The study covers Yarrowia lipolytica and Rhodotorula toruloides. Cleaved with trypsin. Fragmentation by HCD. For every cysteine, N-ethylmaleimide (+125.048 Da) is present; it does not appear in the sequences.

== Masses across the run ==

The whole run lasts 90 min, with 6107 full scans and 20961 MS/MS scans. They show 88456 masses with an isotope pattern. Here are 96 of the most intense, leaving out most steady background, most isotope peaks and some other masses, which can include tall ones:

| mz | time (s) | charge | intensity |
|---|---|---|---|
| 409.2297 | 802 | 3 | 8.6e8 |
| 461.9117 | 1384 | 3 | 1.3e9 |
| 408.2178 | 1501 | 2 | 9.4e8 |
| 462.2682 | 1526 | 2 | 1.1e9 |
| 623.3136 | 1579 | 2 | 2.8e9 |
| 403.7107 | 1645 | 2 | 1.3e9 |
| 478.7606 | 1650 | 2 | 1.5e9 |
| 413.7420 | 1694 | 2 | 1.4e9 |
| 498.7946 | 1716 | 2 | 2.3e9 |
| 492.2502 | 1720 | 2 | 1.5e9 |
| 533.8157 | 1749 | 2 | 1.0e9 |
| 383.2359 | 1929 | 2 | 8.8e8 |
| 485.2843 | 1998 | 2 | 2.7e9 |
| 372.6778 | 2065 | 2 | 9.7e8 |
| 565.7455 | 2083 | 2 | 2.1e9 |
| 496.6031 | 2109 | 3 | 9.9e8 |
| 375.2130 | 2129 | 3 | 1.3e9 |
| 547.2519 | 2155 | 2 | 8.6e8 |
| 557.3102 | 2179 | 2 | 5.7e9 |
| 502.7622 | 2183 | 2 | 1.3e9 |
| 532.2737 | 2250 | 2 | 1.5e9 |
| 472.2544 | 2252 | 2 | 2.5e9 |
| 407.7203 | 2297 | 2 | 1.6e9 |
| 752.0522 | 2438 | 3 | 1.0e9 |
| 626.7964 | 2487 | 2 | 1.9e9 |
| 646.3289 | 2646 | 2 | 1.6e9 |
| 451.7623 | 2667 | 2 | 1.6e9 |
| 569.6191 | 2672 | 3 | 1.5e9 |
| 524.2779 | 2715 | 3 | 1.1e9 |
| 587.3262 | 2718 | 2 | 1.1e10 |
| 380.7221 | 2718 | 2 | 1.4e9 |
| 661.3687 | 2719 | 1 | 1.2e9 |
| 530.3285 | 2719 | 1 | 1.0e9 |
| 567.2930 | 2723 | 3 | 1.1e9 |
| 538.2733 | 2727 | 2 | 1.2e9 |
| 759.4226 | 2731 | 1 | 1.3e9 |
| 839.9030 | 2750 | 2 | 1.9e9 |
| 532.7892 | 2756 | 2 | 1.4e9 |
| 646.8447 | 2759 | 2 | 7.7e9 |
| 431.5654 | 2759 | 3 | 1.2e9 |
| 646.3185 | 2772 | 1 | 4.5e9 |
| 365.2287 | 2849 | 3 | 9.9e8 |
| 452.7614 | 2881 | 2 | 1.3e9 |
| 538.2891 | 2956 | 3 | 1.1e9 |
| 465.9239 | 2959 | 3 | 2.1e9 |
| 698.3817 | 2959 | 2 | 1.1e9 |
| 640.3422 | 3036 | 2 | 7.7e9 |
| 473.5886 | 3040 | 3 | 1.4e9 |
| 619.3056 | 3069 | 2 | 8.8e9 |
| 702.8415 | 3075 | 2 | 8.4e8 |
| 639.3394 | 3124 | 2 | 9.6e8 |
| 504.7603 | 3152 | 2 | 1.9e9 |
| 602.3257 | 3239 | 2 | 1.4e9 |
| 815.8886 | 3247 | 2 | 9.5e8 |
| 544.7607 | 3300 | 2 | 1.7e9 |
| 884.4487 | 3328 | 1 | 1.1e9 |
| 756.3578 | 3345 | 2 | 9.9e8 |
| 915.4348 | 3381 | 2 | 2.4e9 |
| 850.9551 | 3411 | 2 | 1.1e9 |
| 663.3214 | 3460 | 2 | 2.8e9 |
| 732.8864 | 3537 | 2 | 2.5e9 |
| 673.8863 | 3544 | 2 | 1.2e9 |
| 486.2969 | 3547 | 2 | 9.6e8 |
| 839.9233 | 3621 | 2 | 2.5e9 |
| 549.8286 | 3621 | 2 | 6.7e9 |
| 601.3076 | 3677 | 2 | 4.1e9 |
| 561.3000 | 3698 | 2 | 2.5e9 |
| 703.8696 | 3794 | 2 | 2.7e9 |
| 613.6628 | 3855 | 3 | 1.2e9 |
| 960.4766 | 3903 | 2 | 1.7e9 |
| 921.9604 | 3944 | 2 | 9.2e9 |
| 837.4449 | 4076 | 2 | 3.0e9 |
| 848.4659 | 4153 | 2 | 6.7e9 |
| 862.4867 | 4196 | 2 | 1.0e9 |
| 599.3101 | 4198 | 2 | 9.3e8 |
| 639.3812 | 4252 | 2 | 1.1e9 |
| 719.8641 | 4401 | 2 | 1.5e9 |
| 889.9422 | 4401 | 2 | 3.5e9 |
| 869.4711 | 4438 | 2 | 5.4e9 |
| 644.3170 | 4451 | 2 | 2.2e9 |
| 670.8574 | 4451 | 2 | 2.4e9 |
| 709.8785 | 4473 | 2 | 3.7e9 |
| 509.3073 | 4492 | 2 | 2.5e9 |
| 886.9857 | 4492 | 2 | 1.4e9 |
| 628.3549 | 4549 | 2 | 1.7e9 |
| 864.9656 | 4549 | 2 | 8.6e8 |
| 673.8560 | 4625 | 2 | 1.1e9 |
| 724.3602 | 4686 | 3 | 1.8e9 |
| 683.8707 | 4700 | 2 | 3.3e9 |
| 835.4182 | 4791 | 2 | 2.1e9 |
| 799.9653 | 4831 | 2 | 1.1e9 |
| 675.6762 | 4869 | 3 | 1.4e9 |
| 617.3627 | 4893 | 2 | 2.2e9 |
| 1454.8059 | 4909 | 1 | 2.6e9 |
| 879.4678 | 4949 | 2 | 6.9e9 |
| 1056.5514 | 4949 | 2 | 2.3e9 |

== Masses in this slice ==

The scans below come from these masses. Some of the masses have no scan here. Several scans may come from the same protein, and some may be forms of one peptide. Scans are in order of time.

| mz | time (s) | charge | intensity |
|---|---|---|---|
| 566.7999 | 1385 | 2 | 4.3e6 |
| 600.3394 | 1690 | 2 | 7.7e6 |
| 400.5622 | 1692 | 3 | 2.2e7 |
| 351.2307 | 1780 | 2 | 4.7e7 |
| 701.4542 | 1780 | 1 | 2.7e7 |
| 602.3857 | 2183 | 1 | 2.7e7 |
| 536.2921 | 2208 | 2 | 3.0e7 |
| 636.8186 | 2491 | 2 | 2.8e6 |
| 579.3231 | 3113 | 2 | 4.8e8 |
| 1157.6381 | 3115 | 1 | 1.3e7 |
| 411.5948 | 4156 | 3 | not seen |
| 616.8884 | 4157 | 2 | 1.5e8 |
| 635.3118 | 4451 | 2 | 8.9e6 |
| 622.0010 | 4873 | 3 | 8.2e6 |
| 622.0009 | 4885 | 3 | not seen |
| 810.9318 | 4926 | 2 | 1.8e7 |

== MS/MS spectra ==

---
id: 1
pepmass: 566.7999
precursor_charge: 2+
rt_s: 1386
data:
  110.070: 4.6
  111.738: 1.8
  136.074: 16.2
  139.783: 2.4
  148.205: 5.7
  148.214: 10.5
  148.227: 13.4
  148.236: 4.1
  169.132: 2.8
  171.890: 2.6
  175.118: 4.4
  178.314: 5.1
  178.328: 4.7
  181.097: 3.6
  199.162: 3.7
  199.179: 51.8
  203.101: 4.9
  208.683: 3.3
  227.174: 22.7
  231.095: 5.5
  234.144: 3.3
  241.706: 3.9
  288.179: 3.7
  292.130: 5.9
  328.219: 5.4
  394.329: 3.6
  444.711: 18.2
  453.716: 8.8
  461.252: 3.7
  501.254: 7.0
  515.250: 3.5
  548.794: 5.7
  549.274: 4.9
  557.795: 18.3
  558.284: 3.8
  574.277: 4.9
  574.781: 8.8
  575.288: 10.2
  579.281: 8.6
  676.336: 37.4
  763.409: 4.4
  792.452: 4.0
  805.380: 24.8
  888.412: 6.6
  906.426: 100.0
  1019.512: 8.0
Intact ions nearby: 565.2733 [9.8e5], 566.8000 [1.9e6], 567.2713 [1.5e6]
Candidate sequences:
1. LLTETNSQAR (confidence 99%)
Peak assignments: y8 906.426, a2 199.179, y6 676.336, y7 805.380, b2 227.174, prec-H2O^2+ 557.795, y8-H2O^2+ 444.711, y5 575.288, y8^2+ 453.716, y9 1019.512, y9-H2O^2+ 501.254, y8-H2O 888.412, int TE 231.095, b3 328.219, int TE-CO 203.101, y1 175.118, prec-NH3^2+ 558.284, y4 461.252

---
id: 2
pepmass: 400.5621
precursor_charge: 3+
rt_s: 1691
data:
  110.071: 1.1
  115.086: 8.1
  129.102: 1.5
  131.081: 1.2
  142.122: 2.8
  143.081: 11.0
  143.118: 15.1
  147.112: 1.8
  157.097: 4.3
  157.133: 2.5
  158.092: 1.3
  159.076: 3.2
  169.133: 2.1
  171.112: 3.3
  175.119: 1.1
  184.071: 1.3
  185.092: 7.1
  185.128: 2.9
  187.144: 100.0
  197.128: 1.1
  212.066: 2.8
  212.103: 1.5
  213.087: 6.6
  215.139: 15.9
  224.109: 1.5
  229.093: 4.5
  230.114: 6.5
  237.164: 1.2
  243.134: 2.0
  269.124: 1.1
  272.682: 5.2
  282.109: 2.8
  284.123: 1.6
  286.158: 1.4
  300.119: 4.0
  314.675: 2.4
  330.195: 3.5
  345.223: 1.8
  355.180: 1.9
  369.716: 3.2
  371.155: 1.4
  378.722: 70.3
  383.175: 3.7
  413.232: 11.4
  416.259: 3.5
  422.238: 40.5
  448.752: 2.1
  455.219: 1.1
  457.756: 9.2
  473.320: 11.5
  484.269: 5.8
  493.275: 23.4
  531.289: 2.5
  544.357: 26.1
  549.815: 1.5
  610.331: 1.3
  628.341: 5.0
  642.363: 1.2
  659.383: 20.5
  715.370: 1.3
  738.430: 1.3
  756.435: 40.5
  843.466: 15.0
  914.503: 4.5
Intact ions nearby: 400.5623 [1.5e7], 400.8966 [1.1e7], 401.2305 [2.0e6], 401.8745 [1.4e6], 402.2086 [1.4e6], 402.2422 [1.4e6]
Candidate sequences:
1. TLAASPDAGLRK (confidence 99%)
Peak assignments: a2 187.144, y7^2+ 378.722, y7 756.435, y8^2+ 422.238, y5 544.357, y10^2+ 493.275, y6 659.383, b2 215.139, int GL-CO 143.118, y8 843.466, y4 473.320, y8-H2O^2+ 413.232, int AA 143.081, y9^2+ 457.756, int AA-CO 115.086, int SP 185.092, int PD 213.087, int AAS 230.114, y10-H2O^2+ 484.269, y5^2+ 272.682, y9 914.503, int SP-CO 157.097, int SPD 300.119, y6^2+ 330.195, int GL 171.112, y7-H2O^2+ 369.716, int AS 159.076, int LA 185.128, int SPD-H2O 282.109, int LA-CO 157.133, y9-H2O^2+ 448.752, y1 147.112, int PDA 284.123, y1-H2O 129.102, y11^2+ 549.815, int AAS-H2O 212.103, int ASPD 371.155, int PDAGLR 610.331, y7-H2O 738.430, int AS-CO 131.081, y6-NH3 642.363, y4^2+ 237.164, b2-H2O 197.128

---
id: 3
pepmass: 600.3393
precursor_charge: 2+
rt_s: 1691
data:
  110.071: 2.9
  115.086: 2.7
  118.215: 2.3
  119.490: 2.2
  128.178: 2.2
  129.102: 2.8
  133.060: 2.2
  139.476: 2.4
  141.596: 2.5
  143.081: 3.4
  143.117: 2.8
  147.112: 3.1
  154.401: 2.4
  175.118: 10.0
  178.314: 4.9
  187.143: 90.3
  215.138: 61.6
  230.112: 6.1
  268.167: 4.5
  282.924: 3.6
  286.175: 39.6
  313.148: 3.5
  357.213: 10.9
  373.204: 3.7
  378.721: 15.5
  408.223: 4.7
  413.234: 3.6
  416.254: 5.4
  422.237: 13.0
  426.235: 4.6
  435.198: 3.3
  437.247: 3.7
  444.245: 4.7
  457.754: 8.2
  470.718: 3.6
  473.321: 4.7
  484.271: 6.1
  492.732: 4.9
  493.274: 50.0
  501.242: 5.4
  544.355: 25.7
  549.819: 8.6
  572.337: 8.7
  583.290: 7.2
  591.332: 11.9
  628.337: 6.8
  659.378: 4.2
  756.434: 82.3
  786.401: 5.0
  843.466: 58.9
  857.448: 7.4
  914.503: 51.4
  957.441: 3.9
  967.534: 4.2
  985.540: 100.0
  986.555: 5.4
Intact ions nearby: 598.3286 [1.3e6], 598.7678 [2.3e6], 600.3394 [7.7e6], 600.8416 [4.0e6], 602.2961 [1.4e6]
The same neutral mass as scan 2, in a different charge state and at about the same time. Shared peaks include that scan's y7, y7^2+, y8, y8^2+, y9, y9^2+, y10^2+ and y11^2+.
Candidate sequences:
1. TLAASPDAGLRK (confidence 99%)
Peak assignments: y10 985.540, a2 187.143, y7 756.434, b2 215.138, y8 843.466, y9 914.503, y10^2+ 493.274, b3 286.175, y5 544.355, y7^2+ 378.721, y8^2+ 422.237, prec-H2O^2+ 591.332, b4 357.213, y11^2+ 549.819, y9^2+ 457.754, int AAS 230.112, y10-H2O^2+ 484.271, y4 473.321, b5 444.245, b5-H2O 426.235, b3-H2O 268.167, y10-H2O 967.534, y6 659.378, y8-H2O^2+ 413.234, int AA 143.081, y1 147.112, y1-H2O 129.102, int AA-CO 115.086

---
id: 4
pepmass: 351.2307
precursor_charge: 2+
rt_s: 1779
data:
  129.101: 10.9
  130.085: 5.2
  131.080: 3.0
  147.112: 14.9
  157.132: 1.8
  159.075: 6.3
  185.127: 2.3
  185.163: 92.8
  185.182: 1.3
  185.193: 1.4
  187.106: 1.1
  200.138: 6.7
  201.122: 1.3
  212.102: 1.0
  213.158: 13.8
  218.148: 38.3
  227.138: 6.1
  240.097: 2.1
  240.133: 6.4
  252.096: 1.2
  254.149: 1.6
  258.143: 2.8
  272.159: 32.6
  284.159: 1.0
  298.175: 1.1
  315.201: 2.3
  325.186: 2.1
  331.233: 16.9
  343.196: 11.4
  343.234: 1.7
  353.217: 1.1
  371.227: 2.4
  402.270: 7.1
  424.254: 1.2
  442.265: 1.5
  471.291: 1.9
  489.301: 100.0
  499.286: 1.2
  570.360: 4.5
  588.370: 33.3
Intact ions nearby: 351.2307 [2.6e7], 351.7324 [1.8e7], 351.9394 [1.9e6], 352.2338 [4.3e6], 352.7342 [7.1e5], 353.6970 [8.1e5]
Candidate sequences:
1. LVSALAK (confidence 99%)
Peak assignments: y5 489.301, a2 185.163, y2 218.148, y6 588.370, int SAL 272.159, y3 331.233, y1 147.112, b2 213.158, int SALA 343.196, y1-H2O 129.101, y4 402.270, y2-H2O 200.138, int VSA-H2O 240.133, int SA 159.075, y1-NH3 130.085, y6-H2O 570.360, int SA-CO 131.080, int VSA 258.143, b4 371.227, int AL 185.127, y5-H2O 471.291, int AL-CO 157.132, a4 343.234, int SAL-H2O 254.149, y2-NH3 201.122, int VS 187.106, b4-H2O 353.217

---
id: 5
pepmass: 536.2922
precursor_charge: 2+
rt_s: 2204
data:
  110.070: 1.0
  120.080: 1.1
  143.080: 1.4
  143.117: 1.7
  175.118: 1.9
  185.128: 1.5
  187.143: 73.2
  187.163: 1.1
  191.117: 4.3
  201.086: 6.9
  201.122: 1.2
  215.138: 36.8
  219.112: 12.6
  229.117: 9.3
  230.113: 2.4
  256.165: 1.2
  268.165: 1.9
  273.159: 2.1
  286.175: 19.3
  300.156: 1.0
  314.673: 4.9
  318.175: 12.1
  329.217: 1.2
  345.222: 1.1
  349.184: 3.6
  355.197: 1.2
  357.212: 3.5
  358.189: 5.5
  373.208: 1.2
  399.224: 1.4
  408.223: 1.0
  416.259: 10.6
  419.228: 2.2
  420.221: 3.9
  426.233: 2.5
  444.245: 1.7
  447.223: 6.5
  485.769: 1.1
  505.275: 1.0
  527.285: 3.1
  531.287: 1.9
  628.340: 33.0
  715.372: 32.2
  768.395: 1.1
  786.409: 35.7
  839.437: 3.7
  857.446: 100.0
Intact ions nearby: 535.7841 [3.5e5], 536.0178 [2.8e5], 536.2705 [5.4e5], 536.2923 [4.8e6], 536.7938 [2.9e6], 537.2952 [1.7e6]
Compared with scan 3, this peptide measures about 128.09 Da lighter. Shared peaks include scan 3's b2, b3, b4 and b5. Moved by the same mass, divided by the ion's charge: scan 3's y4 to 345.222 (y3 here), y5 to 416.259 (y4 here), y6 to 531.287 (y5 here), y7 to 628.340 (y6 here), y7^2+ to 314.673 (y6^2+ here).
Candidate sequences:
1. TLAASPDAGLR (confidence 99%)
Peak assignments: y9 857.446, a2 187.143, b2 215.138, y8 786.409, y6 628.340, y7 715.372, b3 286.175, y4 416.259, y7^2+ 358.189, y6^2+ 314.673, y9-H2O^2+ 420.221, y9-H2O 839.437, y7-H2O^2+ 349.184, b4 357.212, prec-H2O^2+ 527.285, b5-H2O 426.233, int AAS 230.113, y5 531.287, b3-H2O 268.165, y1 175.118, b5 444.245, int LA 185.128, int AA 143.080, int LAA 256.165, a4 329.217, y3 345.222, y8-H2O 768.395, y10^2+ 485.769

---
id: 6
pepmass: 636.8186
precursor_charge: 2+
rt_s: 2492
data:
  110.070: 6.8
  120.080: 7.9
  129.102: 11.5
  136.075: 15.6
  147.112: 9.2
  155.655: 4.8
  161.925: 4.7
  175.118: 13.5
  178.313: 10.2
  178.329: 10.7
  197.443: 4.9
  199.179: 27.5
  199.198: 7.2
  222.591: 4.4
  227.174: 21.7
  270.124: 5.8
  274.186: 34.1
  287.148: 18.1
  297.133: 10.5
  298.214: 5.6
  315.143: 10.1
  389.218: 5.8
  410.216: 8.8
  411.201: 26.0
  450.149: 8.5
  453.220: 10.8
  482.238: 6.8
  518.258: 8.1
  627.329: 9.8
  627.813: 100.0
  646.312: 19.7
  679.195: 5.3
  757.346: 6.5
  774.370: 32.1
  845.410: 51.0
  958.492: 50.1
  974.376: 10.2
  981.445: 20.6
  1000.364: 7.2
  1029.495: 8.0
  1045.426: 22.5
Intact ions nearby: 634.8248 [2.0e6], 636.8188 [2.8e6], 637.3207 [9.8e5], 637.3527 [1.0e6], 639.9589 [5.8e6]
Candidate sequences:
1. QWLAQQQ(deam)DVR (confidence 90%)
2. QWLAQQ(deam)QDVR (confidence 5%)
The peaks do not settle the modification site.
Peak assignments, taking the likeliest candidate: prec-H2O^2+ 627.813, y7 845.410, y8 958.492, y2 274.186, y6 774.370, b3-NH3 411.201, b8-H2O 981.445, y5 646.312, a2 287.148, y1 175.118, b2-H2O 297.133, b2 315.143, b5 627.329, b3-H2O 410.216, y4 518.258, b4-NH3 482.238, y6-NH3 757.346, y3 389.218

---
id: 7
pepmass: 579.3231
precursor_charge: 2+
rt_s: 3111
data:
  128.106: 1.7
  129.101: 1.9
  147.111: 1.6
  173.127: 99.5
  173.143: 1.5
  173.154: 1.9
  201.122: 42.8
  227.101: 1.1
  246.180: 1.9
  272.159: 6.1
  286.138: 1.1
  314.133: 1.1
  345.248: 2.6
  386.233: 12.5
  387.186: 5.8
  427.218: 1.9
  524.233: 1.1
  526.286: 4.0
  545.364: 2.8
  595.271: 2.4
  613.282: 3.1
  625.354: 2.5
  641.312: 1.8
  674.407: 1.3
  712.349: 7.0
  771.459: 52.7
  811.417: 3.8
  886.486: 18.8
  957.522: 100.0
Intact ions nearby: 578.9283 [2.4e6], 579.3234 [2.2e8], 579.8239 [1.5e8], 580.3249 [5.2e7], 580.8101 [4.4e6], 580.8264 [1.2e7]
Candidate sequences:
1. TVADPESLVVK (confidence 99%)
Peak assignments: y9 957.522, a2 173.127, y7 771.459, b2 201.122, y8 886.486, y7^2+ 386.233, b3 272.159, b4 387.186, int PESLV 526.286, b6 613.282, y5 545.364, y3 345.248, int PESLVV 625.354, b6-H2O 595.271, int PESL 427.218, y1-H2O 129.101, y2 246.180, y1 147.111, y6 674.407, int PE 227.101, int PES 314.133, int VAD 286.138

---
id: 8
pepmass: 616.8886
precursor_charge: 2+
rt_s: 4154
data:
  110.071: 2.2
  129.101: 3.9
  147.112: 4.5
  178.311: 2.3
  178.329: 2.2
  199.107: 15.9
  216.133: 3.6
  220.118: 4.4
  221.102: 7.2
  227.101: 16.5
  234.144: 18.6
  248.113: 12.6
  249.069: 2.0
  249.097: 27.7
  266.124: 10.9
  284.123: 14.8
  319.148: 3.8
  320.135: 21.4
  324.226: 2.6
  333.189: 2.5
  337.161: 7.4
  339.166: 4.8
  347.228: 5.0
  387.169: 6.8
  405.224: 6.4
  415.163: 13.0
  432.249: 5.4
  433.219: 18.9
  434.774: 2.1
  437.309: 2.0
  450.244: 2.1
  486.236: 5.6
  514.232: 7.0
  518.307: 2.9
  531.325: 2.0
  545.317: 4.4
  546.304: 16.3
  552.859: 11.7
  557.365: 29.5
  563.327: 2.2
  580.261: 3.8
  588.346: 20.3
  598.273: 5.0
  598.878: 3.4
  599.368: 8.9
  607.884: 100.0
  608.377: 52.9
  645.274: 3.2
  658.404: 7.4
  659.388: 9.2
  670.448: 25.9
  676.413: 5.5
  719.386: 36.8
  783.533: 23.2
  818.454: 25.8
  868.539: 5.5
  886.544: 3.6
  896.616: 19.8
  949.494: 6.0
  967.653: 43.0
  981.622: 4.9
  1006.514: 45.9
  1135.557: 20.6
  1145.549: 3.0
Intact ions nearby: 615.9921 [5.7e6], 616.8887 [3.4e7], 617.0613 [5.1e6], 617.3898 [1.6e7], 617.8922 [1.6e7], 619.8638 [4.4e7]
Candidate sequences:
1. QHALLLPLISK (confidence 99%)
Peak assignments: prec-H2O^2+ 607.884, prec-NH3^2+ 608.377, y9 967.653, y5 557.365, b2-NH3 249.097, y6 670.448, y7 783.533, b3-NH3 320.135, y8 896.616, b4-NH3 433.219, y2 234.144, b5-NH3 546.304, b2-H2O 248.113, y10^2+ 552.859, b2 266.124, b6-NH3 659.388, b6-H2O 658.404, b3 337.161, b8-H2O 868.539, b6 676.413, y3 347.228, b9-H2O 981.622, y1 147.112, b5-H2O 545.317, y1-H2O 129.101, b3-H2O 319.148, y2-H2O 216.133, b8 886.544, int LLP 324.226, b5 563.327, immonium H 110.071, b8-H2O^2+ 434.774, b4 450.244, int LLLP 437.309

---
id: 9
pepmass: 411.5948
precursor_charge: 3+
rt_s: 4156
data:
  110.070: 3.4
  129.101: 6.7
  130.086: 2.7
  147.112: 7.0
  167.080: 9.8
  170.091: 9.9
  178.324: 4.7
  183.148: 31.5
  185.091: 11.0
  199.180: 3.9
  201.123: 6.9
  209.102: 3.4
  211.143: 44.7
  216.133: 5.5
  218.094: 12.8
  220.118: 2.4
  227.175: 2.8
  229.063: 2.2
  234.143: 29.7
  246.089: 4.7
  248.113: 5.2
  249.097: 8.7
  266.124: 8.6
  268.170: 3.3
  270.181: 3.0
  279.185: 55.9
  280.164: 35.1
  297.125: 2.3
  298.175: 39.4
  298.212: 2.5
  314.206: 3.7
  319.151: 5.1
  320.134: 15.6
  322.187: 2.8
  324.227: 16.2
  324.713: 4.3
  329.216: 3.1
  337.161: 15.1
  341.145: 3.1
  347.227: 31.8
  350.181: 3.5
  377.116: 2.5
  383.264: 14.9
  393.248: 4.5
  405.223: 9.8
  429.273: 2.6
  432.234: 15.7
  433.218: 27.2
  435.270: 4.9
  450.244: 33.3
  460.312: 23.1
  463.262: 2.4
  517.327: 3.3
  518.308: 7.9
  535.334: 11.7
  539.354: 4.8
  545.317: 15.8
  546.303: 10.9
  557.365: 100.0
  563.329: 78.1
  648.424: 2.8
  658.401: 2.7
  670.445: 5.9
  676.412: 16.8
The same neutral mass as scan 8, at another charge and at about the same time. Shared peaks include scan 8's b4, b5, b6, y1, y2, y3, y5 and y6.
Candidate sequences:
1. QHALLLPLISK (confidence 99%)
Peak assignments: y5 557.365, b5 563.329, y5^2+ 279.185, int LP 211.143, b4 450.244, y3 347.227, int LP-CO 183.148, y2 234.143, b4-NH3 433.218, y4 460.312, b6 676.412, int LLP 324.227, b5-H2O 545.317, b4-H2O 432.234, b3-NH3 320.134, b3 337.161, y7-H2O^2+ 383.264, a5 535.334, b5-NH3 546.303, b2-NH3 249.097, b2 266.124, y1 147.112, int IS 201.123, y1-H2O 129.101, y6 670.445, y2-H2O 216.133, b2-H2O 248.113, b3-H2O 319.151, int HALL 435.270, y5-H2O 539.354, int LL-CO 199.180, int LIS 314.206, immonium H 110.070, int HA 209.102, y3-H2O 329.216, y5-H2O^2+ 270.181, int HAL 322.187, int LL 227.175, b6-H2O 658.401, y1-NH3 130.086, int ALL 298.212

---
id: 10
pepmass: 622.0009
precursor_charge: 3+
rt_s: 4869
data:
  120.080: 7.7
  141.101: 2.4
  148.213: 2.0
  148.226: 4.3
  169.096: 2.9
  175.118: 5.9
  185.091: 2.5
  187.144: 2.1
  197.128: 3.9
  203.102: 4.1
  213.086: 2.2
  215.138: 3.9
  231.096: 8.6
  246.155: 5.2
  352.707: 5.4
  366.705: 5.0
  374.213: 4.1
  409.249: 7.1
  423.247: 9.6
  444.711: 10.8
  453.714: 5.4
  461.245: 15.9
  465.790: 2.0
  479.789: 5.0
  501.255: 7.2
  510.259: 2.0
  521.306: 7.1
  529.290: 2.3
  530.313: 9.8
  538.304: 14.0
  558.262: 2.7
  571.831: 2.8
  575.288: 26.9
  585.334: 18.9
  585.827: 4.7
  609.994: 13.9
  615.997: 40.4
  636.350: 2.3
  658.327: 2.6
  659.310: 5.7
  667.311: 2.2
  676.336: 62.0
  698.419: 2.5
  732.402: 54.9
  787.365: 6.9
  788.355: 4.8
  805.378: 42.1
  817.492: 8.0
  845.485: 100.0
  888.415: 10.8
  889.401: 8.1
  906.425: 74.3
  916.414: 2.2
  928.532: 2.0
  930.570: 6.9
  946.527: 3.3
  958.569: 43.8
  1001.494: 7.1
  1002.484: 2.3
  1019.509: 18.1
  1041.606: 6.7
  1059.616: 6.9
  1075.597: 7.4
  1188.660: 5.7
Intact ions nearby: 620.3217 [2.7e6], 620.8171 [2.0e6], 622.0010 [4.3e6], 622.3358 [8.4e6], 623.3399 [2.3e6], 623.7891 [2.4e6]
Against scan 1, this peptide measures about 731.40 Da heavier. Shared peaks include that scan's y1, y4, y5, y6, y7, y8, y8^2+ and y9. Shifted by that mass: that scan's b2 to 958.569 (b8 here), b3 to 1059.616 (b9 here).
Candidate sequences:
1. SRLLDFLLTETNSQAR (confidence 99%)
Peak assignments: b7 845.485, y8 906.425, y6 676.336, b6 732.402, b8 958.569, y7 805.378, prec-H2O^3+ 615.997, y5 575.288, b5 585.334, y9 1019.509, y4 461.245, y8-H2O 888.415, y8-H2O^2+ 444.711, b9^2+ 530.313, b7^2+ 423.247, int TE 231.096, y8-NH3 889.401, a7 817.492, immonium F 120.080, y9-H2O^2+ 501.255, y9-H2O 1001.494, b9-H2O^2+ 521.306, y7-H2O 787.365, b9 1059.616, a8 930.570, b9-H2O 1041.606, y1 175.118, y6-NH3 659.310, b10 1188.660, y8^2+ 453.714, y2 246.155, b8^2+ 479.789, b6^2+ 366.705, y7-NH3 788.355, b10-H2O^2+ 585.827, int TE-CO 203.102, y3 374.213, int LT-H2O 197.128, int LT 215.138, y5-NH3 558.262, y6-H2O 658.327, y9-NH3 1002.484, b11-H2O^2+ 636.350, int TE-H2O 213.086, int LT-CO 187.144, y9^2+ 510.259

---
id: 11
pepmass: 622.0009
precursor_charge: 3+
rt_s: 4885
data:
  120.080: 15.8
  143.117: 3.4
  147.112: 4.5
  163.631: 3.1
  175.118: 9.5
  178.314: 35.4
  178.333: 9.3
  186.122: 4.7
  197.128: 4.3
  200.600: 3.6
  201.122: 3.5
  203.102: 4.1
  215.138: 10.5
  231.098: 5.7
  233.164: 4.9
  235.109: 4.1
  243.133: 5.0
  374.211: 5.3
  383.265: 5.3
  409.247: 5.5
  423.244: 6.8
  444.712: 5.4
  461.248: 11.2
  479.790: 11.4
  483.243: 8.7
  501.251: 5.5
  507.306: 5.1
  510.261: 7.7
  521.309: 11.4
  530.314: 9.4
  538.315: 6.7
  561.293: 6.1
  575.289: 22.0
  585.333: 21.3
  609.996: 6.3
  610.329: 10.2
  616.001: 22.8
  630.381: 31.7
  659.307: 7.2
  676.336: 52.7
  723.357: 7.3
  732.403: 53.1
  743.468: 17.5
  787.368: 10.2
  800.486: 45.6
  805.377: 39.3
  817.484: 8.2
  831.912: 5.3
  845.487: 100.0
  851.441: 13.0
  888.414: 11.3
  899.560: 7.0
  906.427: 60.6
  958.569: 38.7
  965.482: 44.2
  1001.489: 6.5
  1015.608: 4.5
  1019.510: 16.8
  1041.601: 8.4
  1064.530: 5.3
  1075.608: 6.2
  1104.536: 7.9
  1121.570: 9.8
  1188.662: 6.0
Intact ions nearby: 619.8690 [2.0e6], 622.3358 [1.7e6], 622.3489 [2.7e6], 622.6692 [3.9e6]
Same precursor as scan 10 and at about the same time. Shared peaks include that scan's y3, y4, y5, y6, y7, y8, y9 and y9^2+.
Candidate sequences:
1. SRLLDFLLTETNSQAR (confidence 99%)
Peak assignments: b7 845.487, y8 906.427, b6 732.403, y6 676.336, y7 805.377, b8 958.569, prec-H2O^3+ 616.001, y5 575.289, b5 585.333, y9 1019.510, immonium F 120.080, b9-H2O^2+ 521.309, b8^2+ 479.790, y8-H2O 888.414, y4 461.248, int LT 215.138, y7-H2O 787.368, y1 175.118, b9^2+ 530.314, b9-H2O 1041.601, y9^2+ 510.261, y6-NH3 659.307, b7^2+ 423.244, y9-H2O 1001.489, b10 1188.662, int TE 231.098, y9-H2O^2+ 501.251, y8-H2O^2+ 444.712, y3 374.211, int LT-H2O 197.128, int TE-CO 203.102

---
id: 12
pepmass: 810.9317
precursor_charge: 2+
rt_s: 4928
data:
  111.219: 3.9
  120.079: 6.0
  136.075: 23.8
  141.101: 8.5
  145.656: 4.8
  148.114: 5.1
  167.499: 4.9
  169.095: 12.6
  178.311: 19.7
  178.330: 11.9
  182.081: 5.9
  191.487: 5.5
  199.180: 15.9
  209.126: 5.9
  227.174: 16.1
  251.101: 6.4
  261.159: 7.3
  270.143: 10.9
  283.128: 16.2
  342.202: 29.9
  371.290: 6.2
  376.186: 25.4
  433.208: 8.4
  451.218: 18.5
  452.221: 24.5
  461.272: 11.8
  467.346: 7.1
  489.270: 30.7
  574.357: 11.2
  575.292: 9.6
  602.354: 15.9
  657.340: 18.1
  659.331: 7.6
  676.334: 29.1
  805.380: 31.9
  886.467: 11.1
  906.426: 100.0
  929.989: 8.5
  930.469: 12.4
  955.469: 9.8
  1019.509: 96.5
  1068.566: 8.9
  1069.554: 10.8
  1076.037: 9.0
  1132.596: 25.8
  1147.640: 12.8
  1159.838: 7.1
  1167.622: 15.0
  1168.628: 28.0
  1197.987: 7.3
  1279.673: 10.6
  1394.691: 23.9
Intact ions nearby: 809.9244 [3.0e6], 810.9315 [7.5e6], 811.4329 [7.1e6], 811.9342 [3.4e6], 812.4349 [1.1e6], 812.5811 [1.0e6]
Compared with scan 10, the neutral mass is about 243.13 Da lighter. Recurring here: scan 10's y5, y6, y7, y8 and y9. Shifted by that mass: scan 10's b5 to 342.202 (b3 here), b6 to 489.270 (b4 here), b7 to 602.354 (b5 here).
Candidate sequences:
1. LLDFLLTETNSQAR (confidence 99%)
Peak assignments: y8 906.426, y9 1019.509, y7 805.380, b4 489.270, b3 342.202, y6 676.334, y10 1132.596, int LDF 376.186, y12 1394.691, b2 227.174, a2 199.180, b5 602.354, a4 461.272, a5 574.357, y11 1279.673, y5 575.292, int FL 261.159, immonium F 120.079

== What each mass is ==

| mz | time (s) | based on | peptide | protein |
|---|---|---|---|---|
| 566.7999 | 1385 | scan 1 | LLTETNSQAR | RHTO0S04e09758g1_1 (A0A061AQ89) |
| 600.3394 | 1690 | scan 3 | TLAASPDAGLRK | RHTO0S04e09758g1_1 (A0A061AQ89) |
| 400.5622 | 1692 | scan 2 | TLAASPDAGLRK | RHTO0S04e09758g1_1 (A0A061AQ89) |
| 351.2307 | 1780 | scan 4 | LVSALAK | RHTO0S04e09758g1_1 (A0A061AQ89) |
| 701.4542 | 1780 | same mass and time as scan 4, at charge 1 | LVSALAK | RHTO0S04e09758g1_1 (A0A061AQ89) |
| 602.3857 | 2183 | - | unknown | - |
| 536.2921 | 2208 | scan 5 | TLAASPDAGLR | RHTO0S04e09758g1_1 (A0A061AQ89) |
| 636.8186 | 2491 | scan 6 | QWLAQQQ(deam)DVR (site uncertain) | RHTO0S04e09758g1_1 (A0A061AQ89) |
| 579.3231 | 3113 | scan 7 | TVADPESLVVK | RHTO0S04e09758g1_1 (A0A061AQ89) |
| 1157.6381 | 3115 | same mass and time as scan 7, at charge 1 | TVADPESLVVK | RHTO0S04e09758g1_1 (A0A061AQ89) |
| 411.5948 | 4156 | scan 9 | QHALLLPLISK | RHTO0S04e09758g1_1 (A0A061AQ89) |
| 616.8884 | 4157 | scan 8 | QHALLLPLISK | RHTO0S04e09758g1_1 (A0A061AQ89) |
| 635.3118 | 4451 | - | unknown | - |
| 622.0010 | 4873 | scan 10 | SRLLDFLLTETNSQAR | RHTO0S04e09758g1_1 (A0A061AQ89) |
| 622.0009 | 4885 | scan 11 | SRLLDFLLTETNSQAR | RHTO0S04e09758g1_1 (A0A061AQ89) |
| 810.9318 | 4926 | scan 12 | LLDFLLTETNSQAR | RHTO0S04e09758g1_1 (A0A061AQ89) |

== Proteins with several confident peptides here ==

- Scans 1, 2, 3, 4, 5, 6, 7, 8, 9, 10, 11 and 12: 9 peptides of RHTO0S04e09758g1_1 (RHTO0S_04e09758g, A0A061AQ89). These scans cover residues 77-86, 91-106, 112-118, 184-194, 363-374 and 435-445 of its 1096 residues.